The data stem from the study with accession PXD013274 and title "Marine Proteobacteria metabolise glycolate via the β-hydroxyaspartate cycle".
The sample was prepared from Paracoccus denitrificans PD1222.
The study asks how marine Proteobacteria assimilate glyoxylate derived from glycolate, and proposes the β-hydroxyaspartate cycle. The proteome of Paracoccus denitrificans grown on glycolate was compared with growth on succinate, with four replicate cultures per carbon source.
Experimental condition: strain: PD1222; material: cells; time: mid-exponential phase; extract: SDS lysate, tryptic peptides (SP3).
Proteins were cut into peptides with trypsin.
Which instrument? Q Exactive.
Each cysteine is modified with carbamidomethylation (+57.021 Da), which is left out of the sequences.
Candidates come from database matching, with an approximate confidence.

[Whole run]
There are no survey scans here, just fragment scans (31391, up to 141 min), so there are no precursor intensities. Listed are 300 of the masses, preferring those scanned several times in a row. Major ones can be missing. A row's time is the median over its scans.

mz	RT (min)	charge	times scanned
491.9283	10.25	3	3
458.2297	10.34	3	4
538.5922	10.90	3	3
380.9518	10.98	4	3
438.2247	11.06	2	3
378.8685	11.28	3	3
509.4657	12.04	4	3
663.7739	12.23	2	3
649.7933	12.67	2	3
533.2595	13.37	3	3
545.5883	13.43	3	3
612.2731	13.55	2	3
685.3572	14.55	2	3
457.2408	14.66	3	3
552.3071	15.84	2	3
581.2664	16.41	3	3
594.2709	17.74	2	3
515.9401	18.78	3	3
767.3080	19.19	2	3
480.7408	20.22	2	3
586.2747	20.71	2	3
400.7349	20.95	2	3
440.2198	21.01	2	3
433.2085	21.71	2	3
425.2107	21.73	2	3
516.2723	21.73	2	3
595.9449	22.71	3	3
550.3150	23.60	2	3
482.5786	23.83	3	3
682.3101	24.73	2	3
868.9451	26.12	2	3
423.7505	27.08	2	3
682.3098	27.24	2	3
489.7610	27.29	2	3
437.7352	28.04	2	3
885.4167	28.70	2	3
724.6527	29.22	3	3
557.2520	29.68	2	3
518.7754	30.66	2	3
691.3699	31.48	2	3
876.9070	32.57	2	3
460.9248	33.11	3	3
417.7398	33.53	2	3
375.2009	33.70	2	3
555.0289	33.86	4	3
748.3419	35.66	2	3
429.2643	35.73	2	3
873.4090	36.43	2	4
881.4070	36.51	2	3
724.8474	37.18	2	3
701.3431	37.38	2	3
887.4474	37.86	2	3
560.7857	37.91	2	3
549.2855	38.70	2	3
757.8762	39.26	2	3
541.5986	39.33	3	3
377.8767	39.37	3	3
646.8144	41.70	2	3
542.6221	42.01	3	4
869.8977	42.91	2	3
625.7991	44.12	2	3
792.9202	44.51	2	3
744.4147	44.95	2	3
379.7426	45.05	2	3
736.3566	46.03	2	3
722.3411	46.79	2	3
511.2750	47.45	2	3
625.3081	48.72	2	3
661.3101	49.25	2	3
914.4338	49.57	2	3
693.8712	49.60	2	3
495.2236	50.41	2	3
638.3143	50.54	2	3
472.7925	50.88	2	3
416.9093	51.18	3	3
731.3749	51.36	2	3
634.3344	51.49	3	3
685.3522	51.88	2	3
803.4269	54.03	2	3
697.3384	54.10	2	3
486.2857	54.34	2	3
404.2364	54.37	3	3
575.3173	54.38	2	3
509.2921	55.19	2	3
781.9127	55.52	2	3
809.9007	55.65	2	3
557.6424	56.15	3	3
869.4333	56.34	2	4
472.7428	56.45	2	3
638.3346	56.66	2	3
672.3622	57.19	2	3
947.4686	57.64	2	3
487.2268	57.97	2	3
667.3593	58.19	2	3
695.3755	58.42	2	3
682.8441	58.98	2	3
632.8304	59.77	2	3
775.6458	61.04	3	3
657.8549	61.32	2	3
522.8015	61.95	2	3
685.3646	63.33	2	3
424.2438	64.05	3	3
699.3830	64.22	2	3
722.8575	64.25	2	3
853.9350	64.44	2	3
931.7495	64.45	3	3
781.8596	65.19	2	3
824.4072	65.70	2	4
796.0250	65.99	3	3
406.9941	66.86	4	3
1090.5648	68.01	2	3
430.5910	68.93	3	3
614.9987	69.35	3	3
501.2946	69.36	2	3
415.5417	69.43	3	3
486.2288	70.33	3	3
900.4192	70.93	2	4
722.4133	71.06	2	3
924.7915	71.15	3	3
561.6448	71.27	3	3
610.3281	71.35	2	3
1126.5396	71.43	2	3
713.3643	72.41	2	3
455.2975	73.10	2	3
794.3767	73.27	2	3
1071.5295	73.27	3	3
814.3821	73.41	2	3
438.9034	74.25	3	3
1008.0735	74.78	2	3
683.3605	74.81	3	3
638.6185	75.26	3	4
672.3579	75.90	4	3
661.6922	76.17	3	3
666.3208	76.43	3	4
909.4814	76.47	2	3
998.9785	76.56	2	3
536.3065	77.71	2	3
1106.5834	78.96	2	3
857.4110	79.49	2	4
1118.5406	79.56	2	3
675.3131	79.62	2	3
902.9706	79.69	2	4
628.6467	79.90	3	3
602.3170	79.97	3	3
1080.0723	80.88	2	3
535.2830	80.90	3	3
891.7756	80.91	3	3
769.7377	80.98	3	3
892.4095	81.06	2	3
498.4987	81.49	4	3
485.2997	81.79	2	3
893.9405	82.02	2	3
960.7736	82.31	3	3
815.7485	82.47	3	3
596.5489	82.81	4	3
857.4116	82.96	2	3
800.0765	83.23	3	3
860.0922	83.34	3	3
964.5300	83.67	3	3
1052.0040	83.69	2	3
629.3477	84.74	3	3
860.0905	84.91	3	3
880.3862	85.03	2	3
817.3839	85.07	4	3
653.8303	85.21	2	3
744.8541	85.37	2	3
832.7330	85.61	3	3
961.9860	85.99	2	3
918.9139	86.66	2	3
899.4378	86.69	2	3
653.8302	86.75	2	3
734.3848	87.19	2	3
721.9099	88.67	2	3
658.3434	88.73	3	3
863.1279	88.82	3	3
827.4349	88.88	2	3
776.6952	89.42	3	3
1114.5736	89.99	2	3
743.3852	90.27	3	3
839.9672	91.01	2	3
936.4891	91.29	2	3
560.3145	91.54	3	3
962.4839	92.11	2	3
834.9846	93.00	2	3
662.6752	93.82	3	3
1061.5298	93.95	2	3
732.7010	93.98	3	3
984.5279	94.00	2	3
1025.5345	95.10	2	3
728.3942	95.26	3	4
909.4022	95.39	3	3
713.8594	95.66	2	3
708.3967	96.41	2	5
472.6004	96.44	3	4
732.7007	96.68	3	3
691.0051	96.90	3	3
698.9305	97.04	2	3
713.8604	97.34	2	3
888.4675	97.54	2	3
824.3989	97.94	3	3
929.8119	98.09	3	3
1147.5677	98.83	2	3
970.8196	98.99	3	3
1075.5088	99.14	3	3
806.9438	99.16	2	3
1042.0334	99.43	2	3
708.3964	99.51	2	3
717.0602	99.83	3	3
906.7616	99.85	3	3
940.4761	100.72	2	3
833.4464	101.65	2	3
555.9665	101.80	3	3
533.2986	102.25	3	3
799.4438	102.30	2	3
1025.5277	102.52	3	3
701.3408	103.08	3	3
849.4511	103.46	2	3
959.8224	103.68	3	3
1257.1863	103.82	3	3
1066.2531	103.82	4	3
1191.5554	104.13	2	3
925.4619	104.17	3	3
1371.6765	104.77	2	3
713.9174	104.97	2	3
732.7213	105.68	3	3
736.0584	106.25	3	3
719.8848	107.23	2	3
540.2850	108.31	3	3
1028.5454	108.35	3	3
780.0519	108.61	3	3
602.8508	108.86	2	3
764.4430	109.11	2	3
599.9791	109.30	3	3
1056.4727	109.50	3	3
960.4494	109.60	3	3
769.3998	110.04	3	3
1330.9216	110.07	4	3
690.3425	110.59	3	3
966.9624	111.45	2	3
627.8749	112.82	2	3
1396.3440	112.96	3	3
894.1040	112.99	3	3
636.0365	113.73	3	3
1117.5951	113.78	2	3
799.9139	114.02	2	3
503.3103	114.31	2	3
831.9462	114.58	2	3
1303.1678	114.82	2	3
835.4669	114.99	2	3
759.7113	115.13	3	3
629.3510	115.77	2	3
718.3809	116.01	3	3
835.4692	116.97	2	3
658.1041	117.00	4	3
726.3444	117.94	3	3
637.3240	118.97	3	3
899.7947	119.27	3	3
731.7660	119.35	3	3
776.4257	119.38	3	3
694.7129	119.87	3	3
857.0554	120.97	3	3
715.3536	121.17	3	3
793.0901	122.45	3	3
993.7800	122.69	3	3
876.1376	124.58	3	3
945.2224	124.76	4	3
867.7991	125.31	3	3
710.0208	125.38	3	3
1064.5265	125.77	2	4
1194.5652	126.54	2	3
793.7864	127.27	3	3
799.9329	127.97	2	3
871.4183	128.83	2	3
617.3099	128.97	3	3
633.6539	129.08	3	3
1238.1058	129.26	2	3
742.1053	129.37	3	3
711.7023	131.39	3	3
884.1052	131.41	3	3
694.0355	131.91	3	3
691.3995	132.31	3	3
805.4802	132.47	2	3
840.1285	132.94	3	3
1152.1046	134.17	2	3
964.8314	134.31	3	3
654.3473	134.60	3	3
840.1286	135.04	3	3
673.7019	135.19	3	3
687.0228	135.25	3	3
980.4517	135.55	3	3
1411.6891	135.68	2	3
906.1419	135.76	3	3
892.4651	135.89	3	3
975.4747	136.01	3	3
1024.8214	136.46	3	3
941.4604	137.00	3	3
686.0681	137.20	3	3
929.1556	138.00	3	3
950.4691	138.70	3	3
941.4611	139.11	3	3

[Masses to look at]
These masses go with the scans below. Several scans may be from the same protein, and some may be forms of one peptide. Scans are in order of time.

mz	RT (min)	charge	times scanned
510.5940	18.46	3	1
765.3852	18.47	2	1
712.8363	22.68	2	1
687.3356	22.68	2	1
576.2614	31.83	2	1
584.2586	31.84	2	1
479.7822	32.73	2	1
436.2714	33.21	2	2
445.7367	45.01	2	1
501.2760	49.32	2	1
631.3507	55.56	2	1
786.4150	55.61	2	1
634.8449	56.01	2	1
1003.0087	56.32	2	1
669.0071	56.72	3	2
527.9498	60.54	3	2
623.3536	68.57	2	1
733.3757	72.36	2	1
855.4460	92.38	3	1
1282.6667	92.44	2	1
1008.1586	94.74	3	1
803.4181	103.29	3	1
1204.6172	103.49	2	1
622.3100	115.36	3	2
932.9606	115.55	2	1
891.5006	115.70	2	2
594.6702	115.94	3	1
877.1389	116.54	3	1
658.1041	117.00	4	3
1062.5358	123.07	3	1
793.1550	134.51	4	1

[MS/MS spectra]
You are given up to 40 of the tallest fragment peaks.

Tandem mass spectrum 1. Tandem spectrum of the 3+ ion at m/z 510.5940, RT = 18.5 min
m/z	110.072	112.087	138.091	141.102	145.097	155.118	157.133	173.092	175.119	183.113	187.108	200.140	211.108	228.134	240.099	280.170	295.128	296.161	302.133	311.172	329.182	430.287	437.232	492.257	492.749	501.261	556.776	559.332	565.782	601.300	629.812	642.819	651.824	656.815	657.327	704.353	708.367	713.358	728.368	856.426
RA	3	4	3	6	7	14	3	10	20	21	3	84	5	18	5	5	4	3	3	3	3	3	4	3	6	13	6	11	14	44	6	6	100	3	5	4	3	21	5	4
Assignment: NLTAEQQADEVRR, very strong, 99%
Source protein: Inosine-5'-monophosphate dehydrogenase (guaB, A1AZL0)
Matched peaks: imm. R-17 = 112.087, int TA-28 = 145.097, int TA = 173.092, y1 = 175.119, a2 = 200.140, b2-17 = 211.108, b2 = 228.134, y4^2+ = 280.170, int TAE = 302.133, b3-18 = 311.172, b3 = 329.182, y3 = 430.287, y7^2+ = 437.232, y8-18^2+ = 492.257, y8-17^2+ = 492.749, y8^2+ = 501.261, y9-18^2+ = 556.776, y4 = 559.332, y9^2+ = 565.782, y10^2+ = 601.300, y11-18^2+ = 642.819, y11^2+ = 651.824, b6 = 657.327, y12^2+ = 708.367, y6-17 = 728.368

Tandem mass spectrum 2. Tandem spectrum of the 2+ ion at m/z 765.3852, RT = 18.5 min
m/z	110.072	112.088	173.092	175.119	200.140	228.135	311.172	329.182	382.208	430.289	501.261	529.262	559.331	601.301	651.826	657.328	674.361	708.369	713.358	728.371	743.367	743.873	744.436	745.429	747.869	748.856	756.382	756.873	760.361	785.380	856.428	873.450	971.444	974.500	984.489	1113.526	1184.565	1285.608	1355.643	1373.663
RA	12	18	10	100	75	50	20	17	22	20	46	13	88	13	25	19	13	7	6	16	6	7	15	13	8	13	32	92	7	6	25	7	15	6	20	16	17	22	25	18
The same neutral mass as scan 1, at another charge and at about the same time. Recurring here: that scan's b6, y1, y3, y4, y8^2+, y10^2+, y11^2+ and y12^2+.
Assignment: NLTAEQQADEVRR, very strong, 99%
Source protein: Inosine-5'-monophosphate dehydrogenase (guaB, A1AZL0)
Matched peaks: imm. R-17 = 112.088, int TA = 173.092, y1 = 175.119, a2 = 200.140, b2 = 228.135, b3-18 = 311.172, b3 = 329.182, b4-18 = 382.208, y3 = 430.289, y8^2+ = 501.261, b5 = 529.262, y4 = 559.331, y10^2+ = 601.301, y11^2+ = 651.826, b6 = 657.328, y5 = 674.361, y12^2+ = 708.369, y6-17 = 728.371, precursor-18^2+ = 756.382, precursor-17^2+ = 756.873, b7 = 785.380, y7 = 873.450, b9 = 971.444, y8-17 = 984.489, y9-17 = 1113.526, y10-17 = 1184.565, y11-17 = 1285.608, b12 = 1355.643

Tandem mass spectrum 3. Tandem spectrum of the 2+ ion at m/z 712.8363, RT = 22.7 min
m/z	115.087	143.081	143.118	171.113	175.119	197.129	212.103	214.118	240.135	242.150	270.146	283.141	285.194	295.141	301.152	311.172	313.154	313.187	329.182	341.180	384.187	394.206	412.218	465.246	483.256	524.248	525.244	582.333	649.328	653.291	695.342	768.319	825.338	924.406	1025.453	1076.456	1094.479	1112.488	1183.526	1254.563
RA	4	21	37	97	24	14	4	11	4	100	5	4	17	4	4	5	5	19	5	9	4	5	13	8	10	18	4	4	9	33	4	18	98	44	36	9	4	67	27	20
Assignment: VAAASTVGDEGYER, very strong, 99%
Source protein: Inosine-5'-monophosphate dehydrogenase (guaB, A1AZL0)
Matched peaks: int AA-28 = 115.087, int AA = 143.081, a2 = 143.118, b2 = 171.113, y1 = 175.119, int AAA = 214.118, b3 = 242.150, a4 = 285.194, int AAAS = 301.152, b4 = 313.187, b6-18 = 483.256, y4 = 524.248, y5 = 653.291, y6 = 768.319, y7 = 825.338, y8 = 924.406, y9 = 1025.453, y10-18 = 1094.479, y10 = 1112.488, y11 = 1183.526, y12 = 1254.563

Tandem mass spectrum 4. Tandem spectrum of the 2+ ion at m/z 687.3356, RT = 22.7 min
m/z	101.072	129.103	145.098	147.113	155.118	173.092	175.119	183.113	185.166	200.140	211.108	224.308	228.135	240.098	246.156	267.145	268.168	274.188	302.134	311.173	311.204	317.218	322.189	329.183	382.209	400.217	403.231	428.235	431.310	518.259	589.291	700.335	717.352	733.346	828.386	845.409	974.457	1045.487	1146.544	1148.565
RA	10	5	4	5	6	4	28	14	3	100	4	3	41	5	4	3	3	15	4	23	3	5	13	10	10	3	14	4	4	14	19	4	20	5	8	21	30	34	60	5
Compared with scan 2, this peptide measures about 156.10 Da lighter. The peaks in common include that scan's b2, b3 and y1. Moved by the same mass: that scan's y3 to 274.188 (y2 here), y4 to 403.231 (y3 here), y5 to 518.259 (y4 here), y7 to 717.352 (y6 here).
Assignment: NLTAEQQADEVR, very strong, 99%
Source protein: Inosine-5'-monophosphate dehydrogenase (guaB, A1AZL0)
Matched peaks: imm. Q = 101.072, int TA-28 = 145.098, int TA = 173.092, y1 = 175.119, a2 = 200.140, b2-17 = 211.108, b2 = 228.135, y2 = 274.188, int TAE = 302.134, b3-18 = 311.173, b3 = 329.183, b4-18 = 382.209, b4 = 400.217, y3 = 403.231, y4 = 518.259, y5 = 589.291, y6-17 = 700.335, y6 = 717.352, y7-17 = 828.386, y7 = 845.409, y8 = 974.457, y9 = 1045.487, y10 = 1146.544

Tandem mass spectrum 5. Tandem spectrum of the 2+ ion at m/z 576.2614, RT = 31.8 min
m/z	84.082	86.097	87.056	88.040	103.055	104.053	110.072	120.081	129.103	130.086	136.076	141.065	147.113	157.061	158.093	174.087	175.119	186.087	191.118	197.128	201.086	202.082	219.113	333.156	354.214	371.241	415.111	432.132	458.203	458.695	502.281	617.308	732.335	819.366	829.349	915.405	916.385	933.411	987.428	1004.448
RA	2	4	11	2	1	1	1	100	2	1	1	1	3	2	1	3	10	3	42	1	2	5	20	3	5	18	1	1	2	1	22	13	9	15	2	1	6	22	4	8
Assignment: FANSDDMPVR, very strong, 99%
Source protein: Inosine-5'-monophosphate dehydrogenase (guaB, A1AZL0)
Matched peaks: imm. N = 87.056, imm. D = 88.040, imm. M = 104.053, imm. F = 120.081, y1-17 = 158.093, int NS-28 = 174.087, y1 = 175.119, int AN = 186.087, a2 = 191.118, int PV = 197.128, int NS = 202.082, b2 = 219.113, b3 = 333.156, y3-17 = 354.214, y3 = 371.241, y8-18^2+ = 458.203, y8-17^2+ = 458.695, y4 = 502.281, y5 = 617.308, y6 = 732.335, y7 = 819.366, y8-18 = 915.405, y8-17 = 916.385, y8 = 933.411, y9-17 = 987.428, y9 = 1004.448

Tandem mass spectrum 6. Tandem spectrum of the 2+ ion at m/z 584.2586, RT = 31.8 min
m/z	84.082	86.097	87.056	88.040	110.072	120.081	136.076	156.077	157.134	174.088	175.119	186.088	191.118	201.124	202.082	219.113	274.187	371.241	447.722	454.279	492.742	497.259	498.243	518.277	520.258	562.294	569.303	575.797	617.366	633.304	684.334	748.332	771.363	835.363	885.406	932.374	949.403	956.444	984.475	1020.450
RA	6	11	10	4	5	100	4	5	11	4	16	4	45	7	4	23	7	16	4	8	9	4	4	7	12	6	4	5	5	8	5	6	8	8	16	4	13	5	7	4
Against scan 5, the neutral mass is about 15.99 Da heavier. Recurring here: that scan's b2, y1 and y3. Moved by the same mass: that scan's y4 to 518.277, y5 to 633.304, y6 to 748.332, y7 to 835.363, y8 to 949.403.
Assignment: FANSDDM[Oxidation]PVR, very strong, 99%
Source protein: Inosine-5'-monophosphate dehydrogenase (guaB, A1AZL0)
Matched peaks: imm. N = 87.056, imm. D = 88.040, imm. F = 120.081, int NS-28 = 174.088, y1 = 175.119, int AN = 186.088, a2 = 191.118, int NS = 202.082, b2 = 219.113, y2 = 274.187, y3 = 371.241, y4-64 = 454.279, y4 = 518.277, y5-64 = 569.303, y5 = 633.304, y6-64 = 684.334, y6 = 748.332, y7-64 = 771.363, y7 = 835.363, y8-64 = 885.406, y8-17 = 932.374, y8 = 949.403, y9-64 = 956.444, y9 = 1020.450

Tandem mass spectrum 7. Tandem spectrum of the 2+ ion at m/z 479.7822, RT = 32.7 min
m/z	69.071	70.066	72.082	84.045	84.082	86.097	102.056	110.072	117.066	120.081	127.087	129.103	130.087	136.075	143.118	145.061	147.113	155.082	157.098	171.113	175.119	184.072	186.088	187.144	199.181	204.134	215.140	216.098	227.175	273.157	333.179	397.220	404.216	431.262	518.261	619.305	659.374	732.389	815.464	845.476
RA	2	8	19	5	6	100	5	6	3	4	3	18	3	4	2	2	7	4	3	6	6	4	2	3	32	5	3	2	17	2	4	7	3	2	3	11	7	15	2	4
Assignment: LLITNAEGK, very strong, 99%
Source protein: Inosine-5'-monophosphate dehydrogenase (guaB, A1AZL0)
Matched peaks: imm. E-18 = 84.045, imm. K-17 = 84.082, imm. L/I = 86.097, imm. E = 102.056, y1-18 = 129.103, y1-17 = 130.087, y1 = 147.113, int NA = 186.088, int IT-28 = 187.144, a2 = 199.181, y2 = 204.134, int IT = 215.140, int TN = 216.098, b2 = 227.175, y3 = 333.179, y4 = 404.216, y5 = 518.261, y6 = 619.305, y7 = 732.389, y8 = 845.476

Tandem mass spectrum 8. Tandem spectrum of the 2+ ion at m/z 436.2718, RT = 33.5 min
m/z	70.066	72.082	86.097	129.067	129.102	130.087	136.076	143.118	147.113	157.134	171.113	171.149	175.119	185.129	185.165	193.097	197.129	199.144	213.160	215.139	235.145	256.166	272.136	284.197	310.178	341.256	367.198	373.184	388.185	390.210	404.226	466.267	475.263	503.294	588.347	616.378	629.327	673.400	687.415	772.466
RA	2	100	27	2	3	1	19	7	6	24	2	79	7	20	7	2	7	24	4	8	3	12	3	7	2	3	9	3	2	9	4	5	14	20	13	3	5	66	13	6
Assignment: VVGIITNR, very strong, 99%
Source protein: Inosine-5'-monophosphate dehydrogenase (guaB, A1AZL0)
Matched peaks: imm. V = 72.082, imm. L/I = 86.097, int GI-28 = 143.118, int GI = 171.113, a2 = 171.149, y1 = 175.119, int IT-18 = 197.129, b2 = 199.144, int IT = 215.139, b3 = 256.166, y2-17 = 272.136, y3-17 = 373.184, y3 = 390.210, y4 = 503.294, y5 = 616.378, y6 = 673.400, y7 = 772.466
Probably mixed in: AIVLATGAR, charge 2, m/z 436.27; its peaks: b2 = 185.129, b3 = 284.197, y4 = 404.226, y5 = 475.263, y6 = 588.347, y7 = 687.415

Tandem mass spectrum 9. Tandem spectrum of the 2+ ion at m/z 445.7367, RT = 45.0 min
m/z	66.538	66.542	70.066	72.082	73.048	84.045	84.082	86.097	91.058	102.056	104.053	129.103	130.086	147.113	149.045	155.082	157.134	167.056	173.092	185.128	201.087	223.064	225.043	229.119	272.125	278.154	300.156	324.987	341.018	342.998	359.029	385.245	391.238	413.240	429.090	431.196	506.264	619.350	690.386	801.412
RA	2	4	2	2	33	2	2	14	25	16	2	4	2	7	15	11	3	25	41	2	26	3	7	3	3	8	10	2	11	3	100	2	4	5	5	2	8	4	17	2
Assignment: AEAIDLMK, very strong, 99%
Source protein: Inosine-5'-monophosphate dehydrogenase (guaB, A1AZL0)
Matched peaks: imm. E-18 = 84.045, imm. K-17 = 84.082, imm. L/I = 86.097, imm. E = 102.056, imm. M = 104.053, y1-18 = 129.103, y1-17 = 130.086, y1 = 147.113, a2 = 173.092, b2 = 201.087, b3 = 272.125, y2 = 278.154, int AID = 300.156, y3 = 391.238, int AIDL = 413.240, y4 = 506.264, y5 = 619.350, y6 = 690.386, y7-18 = 801.412

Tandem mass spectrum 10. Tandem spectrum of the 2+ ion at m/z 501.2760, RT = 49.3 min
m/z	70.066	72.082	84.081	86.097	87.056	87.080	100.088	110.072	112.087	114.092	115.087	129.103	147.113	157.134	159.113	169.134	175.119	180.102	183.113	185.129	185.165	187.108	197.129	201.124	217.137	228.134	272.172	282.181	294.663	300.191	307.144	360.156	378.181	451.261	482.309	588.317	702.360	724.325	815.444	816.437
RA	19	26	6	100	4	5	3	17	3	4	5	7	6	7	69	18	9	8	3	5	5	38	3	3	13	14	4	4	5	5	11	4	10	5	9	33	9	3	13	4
Assignment: SVLNPLACK, very strong, 99%
Source protein: Inosine-5'-monophosphate dehydrogenase (guaB, A1AZL0)
Matched peaks: imm. P = 70.066, imm. V = 72.082, imm. K-17 = 84.081, imm. L/I = 86.097, imm. N = 87.056, y1-18 = 129.103, y1 = 147.113, int LA-28 = 157.134, a2 = 159.113, int LA = 185.129, b2 = 187.108, int LN = 228.134, b3-18 = 282.181, y5^2+ = 294.663, b3 = 300.191, y2 = 307.144, y3 = 378.181, y5 = 588.317, y6 = 702.360, y7 = 815.444

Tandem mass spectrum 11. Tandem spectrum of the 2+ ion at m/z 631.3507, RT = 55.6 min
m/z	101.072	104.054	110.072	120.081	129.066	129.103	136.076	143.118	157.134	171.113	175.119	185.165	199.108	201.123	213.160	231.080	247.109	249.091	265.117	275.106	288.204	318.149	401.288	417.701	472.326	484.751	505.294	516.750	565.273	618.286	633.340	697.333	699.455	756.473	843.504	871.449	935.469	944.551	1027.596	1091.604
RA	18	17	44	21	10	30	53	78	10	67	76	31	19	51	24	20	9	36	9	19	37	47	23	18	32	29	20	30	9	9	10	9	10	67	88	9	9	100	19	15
Assignment: AVM[Oxidation]TSGNLAILR, very strong, 99%
Source protein: Inosine-5'-monophosphate dehydrogenase (guaB, A1AZL0)
Matched peaks: imm. M = 104.054, a2 = 143.118, b2 = 171.113, y1 = 175.119, int M[Oxidation]T-18 = 231.080, int M[Oxidation]T = 249.091, y2 = 288.204, b3 = 318.149, y3 = 401.288, y4 = 472.326, y6 = 699.455, y7 = 756.473, y8 = 843.504, y9 = 944.551, y10-64 = 1027.596

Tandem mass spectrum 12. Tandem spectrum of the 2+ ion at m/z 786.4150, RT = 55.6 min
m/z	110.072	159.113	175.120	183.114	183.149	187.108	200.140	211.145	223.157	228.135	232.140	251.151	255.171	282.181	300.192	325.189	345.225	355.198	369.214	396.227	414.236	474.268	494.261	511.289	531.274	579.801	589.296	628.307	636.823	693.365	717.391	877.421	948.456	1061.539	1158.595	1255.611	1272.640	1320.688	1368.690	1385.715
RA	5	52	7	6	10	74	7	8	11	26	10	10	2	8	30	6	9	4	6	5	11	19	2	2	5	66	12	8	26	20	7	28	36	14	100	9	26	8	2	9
Compared with scan 10, the neutral mass is about 570.28 Da heavier. Recurring here: that scan's b2 and b3. Moved by the same mass, divided by the ion's charge: that scan's y1 to 717.391 (y6 here), y2 to 877.421 (y7 here), y3 to 948.456 (y8 here), y5 to 1158.595 (y10 here), y5^2+ to 579.801 (y10^2+ here).
Assignment: SVLNPLACKDELGR, very strong, 99%
Source protein: Inosine-5'-monophosphate dehydrogenase (guaB, A1AZL0)
Matched peaks: a2 = 159.113, y1 = 175.120, int PL-28 = 183.149, b2 = 187.108, int LN-28 = 200.140, int PL = 211.145, int LN = 228.135, y2 = 232.140, b3-18 = 282.181, b3 = 300.192, int LNP = 325.189, y3 = 345.225, b4-18 = 396.227, b4 = 414.236, y4 = 474.268, b5-17 = 494.261, b5 = 511.289, y9^2+ = 531.274, y10^2+ = 579.801, y5 = 589.296, y11-17^2+ = 628.307, y11^2+ = 636.823, y12^2+ = 693.365, y6 = 717.391, y7 = 877.421, y8 = 948.456, y9 = 1061.539, y10 = 1158.595, y11-17 = 1255.611, y11 = 1272.640, y12-17 = 1368.690, y12 = 1385.715

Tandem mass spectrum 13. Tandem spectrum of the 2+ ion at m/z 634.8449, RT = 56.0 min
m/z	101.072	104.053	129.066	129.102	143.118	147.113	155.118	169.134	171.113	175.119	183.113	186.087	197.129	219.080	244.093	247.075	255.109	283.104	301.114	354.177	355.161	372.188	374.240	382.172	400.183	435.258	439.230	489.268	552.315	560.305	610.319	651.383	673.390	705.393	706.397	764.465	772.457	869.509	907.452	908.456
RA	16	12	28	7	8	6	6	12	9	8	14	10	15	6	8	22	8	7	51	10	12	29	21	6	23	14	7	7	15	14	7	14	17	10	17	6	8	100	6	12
Assignment: GAGDVPVIADGGIK, very strong, 99%
Source protein: Inosine-5'-monophosphate dehydrogenase (guaB, A1AZL0)
Matched peaks: a2 = 101.072, b2 = 129.066, y1-18 = 129.102, int GI-28 = 143.118, y1 = 147.113, int VP-28 = 169.134, int GI = 171.113, b3 = 186.087, int VP = 197.129, int AGD = 244.093, b4-18 = 283.104, b4 = 301.114, a5 = 372.188, y4 = 374.240, b5-18 = 382.172, b5 = 400.183, y9^2+ = 435.258, y5 = 489.268, y6 = 560.305, y7 = 673.390, y8 = 772.457, y9 = 869.509

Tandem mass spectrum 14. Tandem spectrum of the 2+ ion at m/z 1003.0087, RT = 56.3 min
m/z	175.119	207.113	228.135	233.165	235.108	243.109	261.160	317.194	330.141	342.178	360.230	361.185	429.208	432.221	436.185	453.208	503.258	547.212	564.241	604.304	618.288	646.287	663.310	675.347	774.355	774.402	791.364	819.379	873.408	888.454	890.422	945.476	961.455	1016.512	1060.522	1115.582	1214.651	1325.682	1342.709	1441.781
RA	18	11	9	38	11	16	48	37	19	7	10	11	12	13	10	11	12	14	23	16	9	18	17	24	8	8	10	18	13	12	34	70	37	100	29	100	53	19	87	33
Assignment: AYSNQVQVVAGNVATADAAR, very strong, 99%
Source protein: Inosine-5'-monophosphate dehydrogenase (guaB, A1AZL0)
Matched peaks: y1 = 175.119, a2 = 207.113, int QV = 228.135, b2 = 235.108, int NQ = 243.109, y3 = 317.194, int SNQ = 330.141, int NQV = 342.178, int SNQV = 429.208, y4 = 432.221, b4 = 436.185, y5 = 503.258, b5-17 = 547.212, b5 = 564.241, y6 = 604.304, b6-17 = 646.287, b6 = 663.310, y7 = 675.347, b7 = 791.364, b8-17 = 873.408, y9 = 888.454, y10 = 945.476, y11 = 1016.512, y12 = 1115.582, y13 = 1214.651, y14-17 = 1325.682, y14 = 1342.709, y15 = 1441.781

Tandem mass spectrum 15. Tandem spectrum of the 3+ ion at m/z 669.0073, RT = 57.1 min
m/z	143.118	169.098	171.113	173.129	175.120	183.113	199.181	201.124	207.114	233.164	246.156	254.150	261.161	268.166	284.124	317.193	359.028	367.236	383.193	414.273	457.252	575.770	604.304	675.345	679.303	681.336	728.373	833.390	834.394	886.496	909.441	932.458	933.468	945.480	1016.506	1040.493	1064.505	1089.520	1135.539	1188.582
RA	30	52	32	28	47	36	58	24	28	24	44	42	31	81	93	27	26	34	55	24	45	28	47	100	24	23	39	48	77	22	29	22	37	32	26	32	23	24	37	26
Same neutral mass as scan 14, in a different charge state. Shared peaks include that scan's y1, y3, y6, y7, y10 and y11.
Assignment: AYSNQVQVVAGNVATADAAR, strong, 90%
Source protein: Inosine-5'-monophosphate dehydrogenase (guaB, A1AZL0)
Matched peaks: y1 = 175.120, a2 = 207.114, y2 = 246.156, y3 = 317.193, y6 = 604.304, y7 = 675.345, y10 = 945.480, y11 = 1016.506

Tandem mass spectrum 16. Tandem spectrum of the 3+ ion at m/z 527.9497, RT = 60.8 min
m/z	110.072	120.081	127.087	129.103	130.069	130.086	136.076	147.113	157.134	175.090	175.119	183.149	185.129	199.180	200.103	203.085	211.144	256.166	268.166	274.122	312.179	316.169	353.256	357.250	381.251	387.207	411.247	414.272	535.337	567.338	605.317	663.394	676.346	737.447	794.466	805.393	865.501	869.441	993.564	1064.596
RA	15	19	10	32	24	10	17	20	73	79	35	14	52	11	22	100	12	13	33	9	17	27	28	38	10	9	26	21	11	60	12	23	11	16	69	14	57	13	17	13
Assignment: MAIAMAQAGGIGVVHR, very strong, 99%
Source protein: Inosine-5'-monophosphate dehydrogenase (guaB, A1AZL0)
Matched peaks: imm. H = 110.072, int AI-28 = 157.134, a2 = 175.090, y1 = 175.119, int AI = 185.129, int AQ = 200.103, b2 = 203.085, int AIA = 256.166, int AMA = 274.122, y2 = 312.179, b3 = 316.169, b4 = 387.207, y3 = 411.247, y5 = 567.338, y6-17 = 663.394, y7 = 737.447, y8 = 794.466, y9 = 865.501, y10 = 993.564, y11 = 1064.596

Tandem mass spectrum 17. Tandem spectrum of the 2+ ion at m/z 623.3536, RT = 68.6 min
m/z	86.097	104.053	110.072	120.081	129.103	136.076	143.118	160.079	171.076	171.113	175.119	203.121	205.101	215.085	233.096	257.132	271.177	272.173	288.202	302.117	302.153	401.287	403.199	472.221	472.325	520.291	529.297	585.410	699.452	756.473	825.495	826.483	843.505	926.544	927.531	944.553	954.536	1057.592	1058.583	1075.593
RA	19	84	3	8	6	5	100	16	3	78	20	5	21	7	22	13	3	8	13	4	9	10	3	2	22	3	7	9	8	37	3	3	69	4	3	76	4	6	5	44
Relative to scan 11, the neutral mass is about 15.99 Da lighter. Recurring here: that scan's y1, y2, y3, y4, y6, y7, y8 and y9. Moved by the same mass: scan 11's b3 to 302.153.
Assignment: AVMTSGNLAILR, very strong, 99%
Source protein: Inosine-5'-monophosphate dehydrogenase (guaB, A1AZL0)
Matched peaks: imm. L/I = 86.097, imm. M = 104.053, a2 = 143.118, b2 = 171.113, y1 = 175.119, int MT-28 = 205.101, int MT-18 = 215.085, int MT = 233.096, y2-17 = 271.177, y2 = 288.202, b3 = 302.153, y3 = 401.287, b4 = 403.199, b5-18 = 472.221, y4 = 472.325, y10-18^2+ = 529.297, y5 = 585.410, y6 = 699.452, y7 = 756.473, y8-18 = 825.495, y8-17 = 826.483, y8 = 843.505, y9-18 = 926.544, y9-17 = 927.531, y9 = 944.553, y10-18 = 1057.592, y10 = 1075.593

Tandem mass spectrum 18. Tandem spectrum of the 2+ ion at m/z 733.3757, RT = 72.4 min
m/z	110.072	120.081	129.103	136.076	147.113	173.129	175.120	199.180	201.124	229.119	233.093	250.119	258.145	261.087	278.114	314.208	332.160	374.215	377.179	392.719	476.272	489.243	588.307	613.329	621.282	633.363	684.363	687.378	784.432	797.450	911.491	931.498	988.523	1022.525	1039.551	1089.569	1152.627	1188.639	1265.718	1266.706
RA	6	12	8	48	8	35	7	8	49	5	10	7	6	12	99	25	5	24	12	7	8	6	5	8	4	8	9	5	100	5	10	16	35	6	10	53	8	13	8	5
Assignment: YNVTGFPVVDAAGR, very strong, 99%
Source protein: Inosine-5'-monophosphate dehydrogenase (guaB, A1AZL0)
Matched peaks: imm. F = 120.081, imm. Y = 136.076, y1 = 175.120, a2 = 250.119, int VTG = 258.145, b2-17 = 261.087, b2 = 278.114, y4 = 374.215, b3 = 377.179, y8^2+ = 392.719, y5 = 489.243, y6 = 588.307, y7 = 687.378, y8 = 784.432, y9 = 931.498, y10 = 988.523, y11 = 1089.569, y12 = 1188.639
Probably mixed in: TVLLQNIAHSIEK, charge 2, m/z 733.42; its peaks: y1 = 147.113, b2 = 201.124, b3 = 314.208, y4 = 476.272, y5 = 613.329, y7 = 797.450, y8 = 911.491, y9 = 1039.551, y11 = 1265.718

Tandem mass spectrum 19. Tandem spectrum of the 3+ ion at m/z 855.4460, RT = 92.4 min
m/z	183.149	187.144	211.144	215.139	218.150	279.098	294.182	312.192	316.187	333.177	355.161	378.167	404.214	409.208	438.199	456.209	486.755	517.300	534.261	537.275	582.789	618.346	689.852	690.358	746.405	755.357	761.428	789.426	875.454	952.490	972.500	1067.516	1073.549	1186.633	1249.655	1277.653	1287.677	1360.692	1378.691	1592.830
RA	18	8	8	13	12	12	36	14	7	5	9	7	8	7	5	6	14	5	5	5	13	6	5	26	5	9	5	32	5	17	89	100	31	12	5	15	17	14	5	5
Assignment: RFESGIVYDPITLTPEQTIADAK, very strong, 99%
Source protein: Inosine-5'-monophosphate dehydrogenase (guaB, A1AZL0)
Matched peaks: int PI-28 = 183.149, int IT-28 = 187.144, int PI = 211.144, int IT = 215.139, y2 = 218.150, int YD = 279.098, int PIT-18 = 294.182, int PIT = 312.192, int TLT = 316.187, y3 = 333.177, int PEQ = 355.161, int VYD = 378.167, y4 = 404.214, int TPEQ = 456.209, y9^2+ = 486.755, y5 = 517.300, b9^2+ = 534.261, y10^2+ = 537.275, b10^2+ = 582.789, y6 = 618.346, b12^2+ = 689.852, b6 = 690.358, y7 = 746.405, a7 = 761.428, b7 = 789.426, y8 = 875.454, b8 = 952.490, y9 = 972.500, b9 = 1067.516, y10 = 1073.549, y11 = 1186.633, a11 = 1249.655, b11 = 1277.653, y12 = 1287.677, b12-18 = 1360.692, b12 = 1378.691, b14 = 1592.830

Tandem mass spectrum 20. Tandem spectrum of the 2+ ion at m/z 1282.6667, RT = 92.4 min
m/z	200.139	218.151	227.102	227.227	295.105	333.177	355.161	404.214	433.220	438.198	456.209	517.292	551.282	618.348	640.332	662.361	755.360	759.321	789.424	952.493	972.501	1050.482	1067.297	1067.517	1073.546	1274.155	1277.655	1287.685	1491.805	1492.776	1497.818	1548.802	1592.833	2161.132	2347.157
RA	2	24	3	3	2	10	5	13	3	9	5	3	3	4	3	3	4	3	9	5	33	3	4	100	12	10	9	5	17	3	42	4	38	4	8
The same neutral mass as scan 19, in a different charge state and at about the same time. Recurring here: that scan's y2, y3, y4, y5, y6, y9, y10 and y12.
Assignment: RFESGIVYDPITLTPEQTIADAK, very strong, 99%
Source protein: Inosine-5'-monophosphate dehydrogenase (guaB, A1AZL0)
Matched peaks: y2-18 = 200.139, y2 = 218.151, int PE = 227.102, y3 = 333.177, int PEQ = 355.161, y4 = 404.214, b3 = 433.220, int TPEQ = 456.209, y5 = 517.292, y6 = 618.348, int PEQTIA = 640.332, b7 = 789.424, b8 = 952.493, y9 = 972.501, b9-17 = 1050.482, b9 = 1067.517, y10 = 1073.546, precursor-17^2+ = 1274.155, b11 = 1277.655, y12 = 1287.685, b13 = 1491.805, y14 = 1497.818, b14 = 1592.833, b19 = 2161.132, b21 = 2347.157

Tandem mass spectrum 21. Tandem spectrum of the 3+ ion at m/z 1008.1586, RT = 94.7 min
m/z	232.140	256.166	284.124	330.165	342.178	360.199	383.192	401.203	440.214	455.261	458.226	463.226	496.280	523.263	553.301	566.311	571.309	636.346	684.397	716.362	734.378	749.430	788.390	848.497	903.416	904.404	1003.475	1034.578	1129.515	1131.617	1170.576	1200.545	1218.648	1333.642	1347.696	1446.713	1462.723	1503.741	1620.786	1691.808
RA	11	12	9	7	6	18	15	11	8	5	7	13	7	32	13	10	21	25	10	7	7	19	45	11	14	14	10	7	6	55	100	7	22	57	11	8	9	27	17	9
Assignment: AIAAGASCAMVGSAIAGTDESPGEVILYQGR, very strong, 99%
Source protein: Inosine-5'-monophosphate dehydrogenase (guaB, A1AZL0)
Matched peaks: y2 = 232.140, b3 = 256.166, int PGE = 284.124, y3 = 360.199, int PGEV = 383.192, b6 = 455.261, int PGEVI = 496.280, y4 = 523.263, y10^2+ = 566.311, y5 = 636.346, y6 = 749.430, y7 = 848.497, b10 = 904.404, b11 = 1003.475, b13-18 = 1129.515, y10 = 1131.617, b14-18 = 1200.545, y11 = 1218.648, y12 = 1347.696, y13 = 1462.723, y15 = 1620.786, y16 = 1691.808
Probably mixed in: AISELGIYPAVDPLDSNSR, charge 2, m/z 1009.02; its peaks: b4 = 401.203, y4 = 463.226, b6 = 571.309, b7 = 684.397, y7 = 788.390, y8 = 903.416, y11 = 1170.576, y12 = 1333.642, y14 = 1503.741

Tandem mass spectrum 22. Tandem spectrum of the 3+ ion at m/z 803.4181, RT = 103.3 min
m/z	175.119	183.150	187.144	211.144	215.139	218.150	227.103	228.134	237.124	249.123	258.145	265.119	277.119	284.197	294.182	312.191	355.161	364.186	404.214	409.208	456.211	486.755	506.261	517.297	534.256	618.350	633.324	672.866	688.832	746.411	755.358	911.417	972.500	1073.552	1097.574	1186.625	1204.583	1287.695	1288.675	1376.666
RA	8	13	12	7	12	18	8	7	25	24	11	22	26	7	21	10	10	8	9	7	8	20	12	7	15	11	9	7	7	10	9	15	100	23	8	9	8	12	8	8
Against scan 19, the neutral mass is about 156.08 Da lighter. Recurring here: that scan's y5, y6, y7, y9, y9^2+, y10, y11 and y12. Moved by the same mass: that scan's b9 to 911.417 (b8 here).
Assignment: FESGIVYDPITLTPEQTIADAK, strong, 90%
Source protein: Inosine-5'-monophosphate dehydrogenase (guaB, A1AZL0)
Matched peaks: int PI-28 = 183.150, int IT-28 = 187.144, int PI = 211.144, int IT = 215.139, y2 = 218.150, int PE = 227.103, a2 = 249.123, int SGI = 258.145, b2 = 277.119, int PIT-18 = 294.182, int PIT = 312.191, int PEQ = 355.161, y4 = 404.214, int TPEQ = 456.211, y9^2+ = 486.755, a5 = 506.261, y5 = 517.297, b5 = 534.256, y6 = 618.350, b6 = 633.324, y7 = 746.411, b8 = 911.417, y9 = 972.500, y10 = 1073.552, y11 = 1186.625, b11-18 = 1204.583, y12 = 1287.695

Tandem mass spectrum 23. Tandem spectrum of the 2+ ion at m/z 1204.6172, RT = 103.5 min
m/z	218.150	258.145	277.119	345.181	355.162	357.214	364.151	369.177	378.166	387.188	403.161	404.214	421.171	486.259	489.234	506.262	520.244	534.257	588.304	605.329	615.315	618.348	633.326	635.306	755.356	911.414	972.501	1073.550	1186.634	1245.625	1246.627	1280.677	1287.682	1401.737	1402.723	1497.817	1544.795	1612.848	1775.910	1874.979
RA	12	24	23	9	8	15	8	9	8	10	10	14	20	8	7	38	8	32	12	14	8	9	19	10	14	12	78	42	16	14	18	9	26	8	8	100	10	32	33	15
The same neutral mass as scan 22, in a different charge state and at about the same time. Shared peaks include that scan's b8, y2, y4, y6, y9, y10, y11 and y12.
Assignment: FESGIVYDPITLTPEQTIADAK, very strong, 99%
Source protein: Inosine-5'-monophosphate dehydrogenase (guaB, A1AZL0)
Matched peaks: y2 = 218.150, int SGI = 258.145, b2 = 277.119, int PEQ = 355.162, int SGIV = 357.214, b3 = 364.151, int VYD = 378.166, y4-17 = 387.188, b4-18 = 403.161, y4 = 404.214, b4 = 421.171, int YDPI = 489.234, a5 = 506.262, b5 = 534.257, a6 = 605.329, b6-18 = 615.315, y6 = 618.348, b6 = 633.326, b8 = 911.414, y9 = 972.501, y10 = 1073.550, y11 = 1186.634, y12 = 1287.682, y14 = 1497.817, y15 = 1612.848, y16 = 1775.910, y17 = 1874.979

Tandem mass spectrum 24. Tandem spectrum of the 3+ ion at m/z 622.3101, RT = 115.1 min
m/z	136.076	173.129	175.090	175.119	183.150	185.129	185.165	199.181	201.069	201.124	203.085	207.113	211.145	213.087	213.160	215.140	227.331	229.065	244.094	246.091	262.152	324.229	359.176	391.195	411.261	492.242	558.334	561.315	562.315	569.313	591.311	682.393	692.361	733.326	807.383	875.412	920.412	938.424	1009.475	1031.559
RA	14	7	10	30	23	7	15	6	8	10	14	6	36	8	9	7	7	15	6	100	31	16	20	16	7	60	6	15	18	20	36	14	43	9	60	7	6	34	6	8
Assignment: MNIPLLSSAMDTVTESR, very strong, 99%
Source protein: Inosine-5'-monophosphate dehydrogenase (guaB, A1AZL0)
Matched peaks: int LS-28 = 173.129, int AM-28 = 175.090, y1 = 175.119, int IP-28 = 183.150, int LS = 201.124, int AM = 203.085, int IP = 211.145, b2-17 = 229.065, b2 = 246.091, y2 = 262.152, int IPL = 324.229, b3 = 359.176, y3 = 391.195, int PLLS = 411.261, y4 = 492.242, b5 = 569.313, y5 = 591.311, b6 = 682.393, y6 = 692.361, y7 = 807.383, y8-18 = 920.412, y8 = 938.424

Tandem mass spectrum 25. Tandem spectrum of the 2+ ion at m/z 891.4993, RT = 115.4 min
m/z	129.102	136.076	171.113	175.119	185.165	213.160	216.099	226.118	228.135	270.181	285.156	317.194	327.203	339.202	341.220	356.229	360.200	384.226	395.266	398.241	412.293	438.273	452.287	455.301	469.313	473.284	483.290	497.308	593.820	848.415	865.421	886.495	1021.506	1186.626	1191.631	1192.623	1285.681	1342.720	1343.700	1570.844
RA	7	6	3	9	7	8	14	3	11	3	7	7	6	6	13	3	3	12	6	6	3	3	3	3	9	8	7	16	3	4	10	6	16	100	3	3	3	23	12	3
Assignment: IVAGVGVPQLTAIMDAAR, strong, 90%
Source protein: Inosine-5'-monophosphate dehydrogenase (guaB, A1AZL0)
Matched peaks: int VA = 171.113, y1 = 175.119, a2 = 185.165, b2 = 213.160, int PQ = 226.118, int VAG = 228.135, int AGVG = 285.156, y3 = 317.194, int VAGV = 327.203, int PQL = 339.202, b4 = 341.220, int VPQL = 438.273, a6 = 469.313, b6 = 497.308, y11^2+ = 593.820, y11 = 1186.626, y12 = 1285.681, y13 = 1342.720

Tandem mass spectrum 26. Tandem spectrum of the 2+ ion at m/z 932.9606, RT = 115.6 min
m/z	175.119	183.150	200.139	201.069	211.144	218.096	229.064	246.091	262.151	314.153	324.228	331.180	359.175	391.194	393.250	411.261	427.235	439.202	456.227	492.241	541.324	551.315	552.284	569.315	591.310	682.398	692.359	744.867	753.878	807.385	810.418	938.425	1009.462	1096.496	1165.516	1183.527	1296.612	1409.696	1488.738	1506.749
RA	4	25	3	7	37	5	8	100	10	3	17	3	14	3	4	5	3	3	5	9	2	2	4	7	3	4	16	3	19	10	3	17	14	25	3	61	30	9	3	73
The same neutral mass as scan 24, in a different charge state and at about the same time. Recurring here: that scan's y1, y2, y3, y4, y5, y6, y7 and y8.
Assignment: MNIPLLSSAMDTVTESR, very strong, 99%
Source protein: Inosine-5'-monophosphate dehydrogenase (guaB, A1AZL0)
Matched peaks: y1 = 175.119, int IP-28 = 183.150, int IP = 211.144, a2 = 218.096, b2-17 = 229.064, b2 = 246.091, y2 = 262.151, int IPL = 324.228, a3 = 331.180, b3 = 359.175, y3 = 391.194, int PLLS = 411.261, b4-17 = 439.202, b4 = 456.227, y4 = 492.241, b5-17 = 552.284, b5 = 569.315, y5 = 591.310, b6 = 682.398, y6 = 692.359, y14-18^2+ = 744.867, y14^2+ = 753.878, y7 = 807.385, y15^2+ = 810.418, y8 = 938.425, y9 = 1009.462, y10 = 1096.496, y11-18 = 1165.516, y11 = 1183.527, y12 = 1296.612, y13 = 1409.696, y14-18 = 1488.738, y14 = 1506.749

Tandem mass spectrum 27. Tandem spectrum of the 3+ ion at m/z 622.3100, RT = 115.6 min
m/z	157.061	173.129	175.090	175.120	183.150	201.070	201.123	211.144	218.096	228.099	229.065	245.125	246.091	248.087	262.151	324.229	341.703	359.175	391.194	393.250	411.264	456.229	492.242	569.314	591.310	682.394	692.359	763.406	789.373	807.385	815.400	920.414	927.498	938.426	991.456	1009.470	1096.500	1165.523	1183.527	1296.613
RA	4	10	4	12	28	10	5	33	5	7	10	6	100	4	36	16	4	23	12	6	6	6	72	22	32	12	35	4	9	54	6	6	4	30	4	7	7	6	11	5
The same precursor as scan 24. Shared peaks include scan 24's y1, y2, y3, y4, y5, y6, y7 and y8.
Assignment: MNIPLLSSAMDTVTESR, very strong, 99%
Source protein: Inosine-5'-monophosphate dehydrogenase (guaB, A1AZL0)
Matched peaks: int LS-28 = 173.129, y1 = 175.120, int IP-28 = 183.150, int LS = 201.123, int IP = 211.144, a2 = 218.096, b2-17 = 229.065, y2-17 = 245.125, b2 = 246.091, y2 = 262.151, int IPL = 324.229, b3 = 359.175, y3 = 391.194, b4 = 456.229, y4 = 492.242, b5 = 569.314, y5 = 591.310, b6 = 682.394, y6 = 692.359, y7-18 = 789.373, y7 = 807.385, y8-18 = 920.414, b9 = 927.498, y8 = 938.426, y9-18 = 991.456, y9 = 1009.470, y10 = 1096.500, y11-18 = 1165.523, y11 = 1183.527, y12 = 1296.613

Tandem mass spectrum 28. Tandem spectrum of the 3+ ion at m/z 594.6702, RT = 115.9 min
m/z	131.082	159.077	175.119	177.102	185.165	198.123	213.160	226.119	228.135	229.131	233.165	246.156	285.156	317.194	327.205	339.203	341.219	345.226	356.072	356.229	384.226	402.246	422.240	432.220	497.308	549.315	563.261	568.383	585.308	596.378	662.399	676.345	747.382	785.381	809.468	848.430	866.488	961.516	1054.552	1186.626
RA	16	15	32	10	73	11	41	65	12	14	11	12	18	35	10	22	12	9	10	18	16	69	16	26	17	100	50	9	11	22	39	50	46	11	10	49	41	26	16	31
The same neutral mass as scan 25, at another charge and at about the same time. The peaks in common include scan 25's b2, b4, b6, y1, y3 and y11.
Assignment: IVAGVGVPQLTAIMDAAR, very strong, 99%
Source protein: Inosine-5'-monophosphate dehydrogenase (guaB, A1AZL0)
Matched peaks: y1 = 175.119, a2 = 185.165, int PQ-28 = 198.123, b2 = 213.160, int PQ = 226.119, int VAG = 228.135, y2-17 = 229.131, y2 = 246.156, int AGVG = 285.156, y3 = 317.194, int VAGV = 327.205, int PQL = 339.203, b4 = 341.219, y4 = 432.220, b6 = 497.308, y5 = 563.261, a7 = 568.383, y11-17^2+ = 585.308, b7 = 596.378, y6 = 676.345, y7 = 747.382, y8 = 848.430, y9 = 961.516, y11 = 1186.626
Probably mixed in: SALGGVDQGMGFLFGVAR, charge 3, m/z 594.64; its peaks: b2 = 159.077, y3 = 345.226, y4 = 402.246, y5 = 549.315, y6 = 662.399, b9 = 785.381, y7 = 809.468, y8 = 866.488, y10 = 1054.552

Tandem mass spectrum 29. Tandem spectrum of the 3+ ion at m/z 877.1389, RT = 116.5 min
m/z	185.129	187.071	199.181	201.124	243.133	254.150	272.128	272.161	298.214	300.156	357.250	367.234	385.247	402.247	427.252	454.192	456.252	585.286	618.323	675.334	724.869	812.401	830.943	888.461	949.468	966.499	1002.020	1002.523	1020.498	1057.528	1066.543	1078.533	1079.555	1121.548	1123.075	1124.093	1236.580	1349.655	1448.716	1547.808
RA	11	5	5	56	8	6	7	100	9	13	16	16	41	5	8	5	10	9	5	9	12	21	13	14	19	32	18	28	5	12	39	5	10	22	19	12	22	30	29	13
Assignment: SLALIEAGVDLVVIDTAHGHSEGVAR, very strong, 99%
Source protein: Inosine-5'-monophosphate dehydrogenase (guaB, A1AZL0)
Matched peaks: int LA = 185.129, int EG = 187.071, b2 = 201.124, int IE = 243.133, b3-18 = 254.150, b3 = 272.161, int LAL = 298.214, a4 = 357.250, b4-18 = 367.234, b4 = 385.247, y4 = 402.247, y6 = 618.323, y13^2+ = 675.334, y14^2+ = 724.869, y8 = 812.401, y16^2+ = 830.943, y17^2+ = 888.461, y9 = 949.468, y19^2+ = 966.499, y20^2+ = 1002.020, y20^2+ 13C = 1002.523, y10 = 1020.498, y21-18^2+ = 1057.528, y21^2+ = 1066.543, y11 = 1121.548, y22^2+ = 1123.075, y12 = 1236.580, y13 = 1349.655, y14 = 1448.716, y15 = 1547.808

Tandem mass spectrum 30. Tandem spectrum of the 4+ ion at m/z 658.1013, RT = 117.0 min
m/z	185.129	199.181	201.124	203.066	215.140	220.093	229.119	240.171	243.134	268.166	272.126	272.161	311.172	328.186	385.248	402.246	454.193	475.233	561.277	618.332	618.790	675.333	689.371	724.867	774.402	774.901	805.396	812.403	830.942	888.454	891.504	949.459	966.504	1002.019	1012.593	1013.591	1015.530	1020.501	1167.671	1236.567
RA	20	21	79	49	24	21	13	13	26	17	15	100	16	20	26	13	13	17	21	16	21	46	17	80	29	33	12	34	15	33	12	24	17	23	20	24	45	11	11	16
The same neutral mass as scan 29, at another charge and at about the same time. The peaks in common include scan 29's y10, y12, y13^2+, y14^2+, y16^2+, y17^2+, y19^2+ and y20^2+.
Assignment: SLALIEAGVDLVVIDTAHGHSEGVAR, very strong, 99%
Source protein: Inosine-5'-monophosphate dehydrogenase (guaB, A1AZL0)
Matched peaks: int LA = 185.129, b2 = 201.124, int IE-28 = 215.140, int DL = 229.119, int IE = 243.134, int GVD = 272.126, b3 = 272.161, int VDL = 328.186, b4 = 385.248, y4 = 402.246, y9^2+ = 475.233, y11^2+ = 561.277, y12^2+ = 618.790, y13^2+ = 675.333, y14^2+ = 724.867, y15^2+ = 774.402, y15^2+ 13C = 774.901, y8 = 812.403, y16^2+ = 830.942, y17^2+ = 888.454, y9 = 949.459, y19^2+ = 966.504, y20^2+ = 1002.019, y10 = 1020.501, y12 = 1236.567

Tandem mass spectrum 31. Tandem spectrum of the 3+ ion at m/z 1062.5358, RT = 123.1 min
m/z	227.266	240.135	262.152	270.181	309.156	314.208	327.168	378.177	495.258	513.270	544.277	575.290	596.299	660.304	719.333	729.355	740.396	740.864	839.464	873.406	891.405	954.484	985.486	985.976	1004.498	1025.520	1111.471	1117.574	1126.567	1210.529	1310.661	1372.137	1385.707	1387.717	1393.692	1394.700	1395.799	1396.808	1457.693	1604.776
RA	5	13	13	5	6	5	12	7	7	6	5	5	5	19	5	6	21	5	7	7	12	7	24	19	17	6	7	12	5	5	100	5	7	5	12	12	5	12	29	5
Assignment: EALTFDDVLLVPAASSVM[Oxidation]PSTADVTTYVTR, strong, 90%
Source protein: Inosine-5'-monophosphate dehydrogenase (guaB, A1AZL0)
Matched peaks: int PAA = 240.135, int PAAS = 327.168, y9^2+ = 513.270, b5-18 = 544.277, y13^2+ = 729.355, y6 = 740.396, y7 = 839.464, b8-18 = 873.406, b8 = 891.405, y8 = 954.484, y19^2+ = 985.486, b9 = 1004.498, y9 = 1025.520, b10 = 1117.574, y10 = 1126.567, y12 = 1310.661, y13-64 = 1393.692, y13-64 13C = 1394.700, y13 = 1457.693

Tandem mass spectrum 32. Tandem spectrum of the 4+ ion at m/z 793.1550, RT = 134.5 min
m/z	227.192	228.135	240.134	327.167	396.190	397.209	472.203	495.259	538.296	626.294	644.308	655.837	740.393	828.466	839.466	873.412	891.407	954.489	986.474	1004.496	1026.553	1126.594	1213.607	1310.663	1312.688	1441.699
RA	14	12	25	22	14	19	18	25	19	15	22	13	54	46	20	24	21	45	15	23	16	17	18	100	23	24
Against scan 31, this peptide measures about 15.99 Da lighter. Recurring here: scan 31's b8, b9, y6, y7, y8 and y12. Shifted by that mass: scan 31's y13 to 1441.699.
Assignment: EALTFDDVLLVPAASSVMPSTADVTTYVTR, strong, 90%
Source protein: Inosine-5'-monophosphate dehydrogenase (guaB, A1AZL0)
Matched peaks: int PAA = 240.134, int PAAS = 327.167, b4-18 = 397.209, int PSTAD = 472.203, y4 = 538.296, y12^2+ = 655.837, y6 = 740.393, y7 = 839.466, b8 = 891.407, y8 = 954.489, b9-18 = 986.474, b9 = 1004.496, y11 = 1213.607, y12 = 1310.663, y13 = 1441.699

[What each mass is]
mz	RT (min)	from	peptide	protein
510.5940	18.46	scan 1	NLTAEQQADEVRR	guaB
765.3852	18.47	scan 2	NLTAEQQADEVRR	guaB
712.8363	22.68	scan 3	VAAASTVGDEGYER	guaB
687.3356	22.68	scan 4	NLTAEQQADEVR	guaB
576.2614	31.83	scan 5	FANSDDMPVR	guaB
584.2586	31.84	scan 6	FANSDDM[Oxidation]PVR	guaB
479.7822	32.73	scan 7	LLITNAEGK	guaB
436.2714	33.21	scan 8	VVGIITNR	guaB
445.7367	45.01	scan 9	AEAIDLMK	guaB
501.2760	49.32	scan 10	SVLNPLACK	guaB
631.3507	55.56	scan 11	AVM[Oxidation]TSGNLAILR	guaB
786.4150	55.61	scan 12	SVLNPLACKDELGR	guaB
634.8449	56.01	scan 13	GAGDVPVIADGGIK	guaB
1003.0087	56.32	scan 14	AYSNQVQVVAGNVATADAAR	guaB
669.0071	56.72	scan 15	AYSNQVQVVAGNVATADAAR	guaB
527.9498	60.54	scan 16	MAIAMAQAGGIGVVHR	guaB
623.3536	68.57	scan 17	AVMTSGNLAILR	guaB
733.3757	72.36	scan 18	YNVTGFPVVDAAGR	guaB
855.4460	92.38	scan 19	RFESGIVYDPITLTPEQTIADAK	guaB
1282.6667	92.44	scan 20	RFESGIVYDPITLTPEQTIADAK	guaB
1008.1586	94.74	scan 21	AIAAGASCAMVGSAIAGTDESPGEVILYQGR	guaB
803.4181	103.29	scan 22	FESGIVYDPITLTPEQTIADAK	guaB
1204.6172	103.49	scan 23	FESGIVYDPITLTPEQTIADAK	guaB
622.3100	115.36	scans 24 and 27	MNIPLLSSAMDTVTESR	guaB
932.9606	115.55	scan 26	MNIPLLSSAMDTVTESR	guaB
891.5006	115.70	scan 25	IVAGVGVPQLTAIMDAAR	guaB
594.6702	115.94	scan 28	IVAGVGVPQLTAIMDAAR	guaB
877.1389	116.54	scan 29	SLALIEAGVDLVVIDTAHGHSEGVAR	guaB
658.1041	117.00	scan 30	SLALIEAGVDLVVIDTAHGHSEGVAR	guaB
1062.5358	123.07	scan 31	EALTFDDVLLVPAASSVM[Oxidation]PSTADVTTYVTR	guaB
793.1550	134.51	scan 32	EALTFDDVLLVPAASSVMPSTADVTTYVTR	guaB

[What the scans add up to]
- Scans 1, 2, 3, 4, 5, 6, 7, 8, 9, 10, 11, 12, 13, 14, 15, 16, 17, 18, 19, 20, 21, 22, 23, 24, 25, 26, 27, 28, 29, 30, 31 and 32: 21 peptides of Inosine-5'-monophosphate dehydrogenase (guaB, A1AZL0). These scans cover residues 5-34, 38-83, 86-108, 114-135, 139-160, 166-173, 180-188, 201-214, 217-256, 263-282, 306-337 and 345-375 of its 482 residues.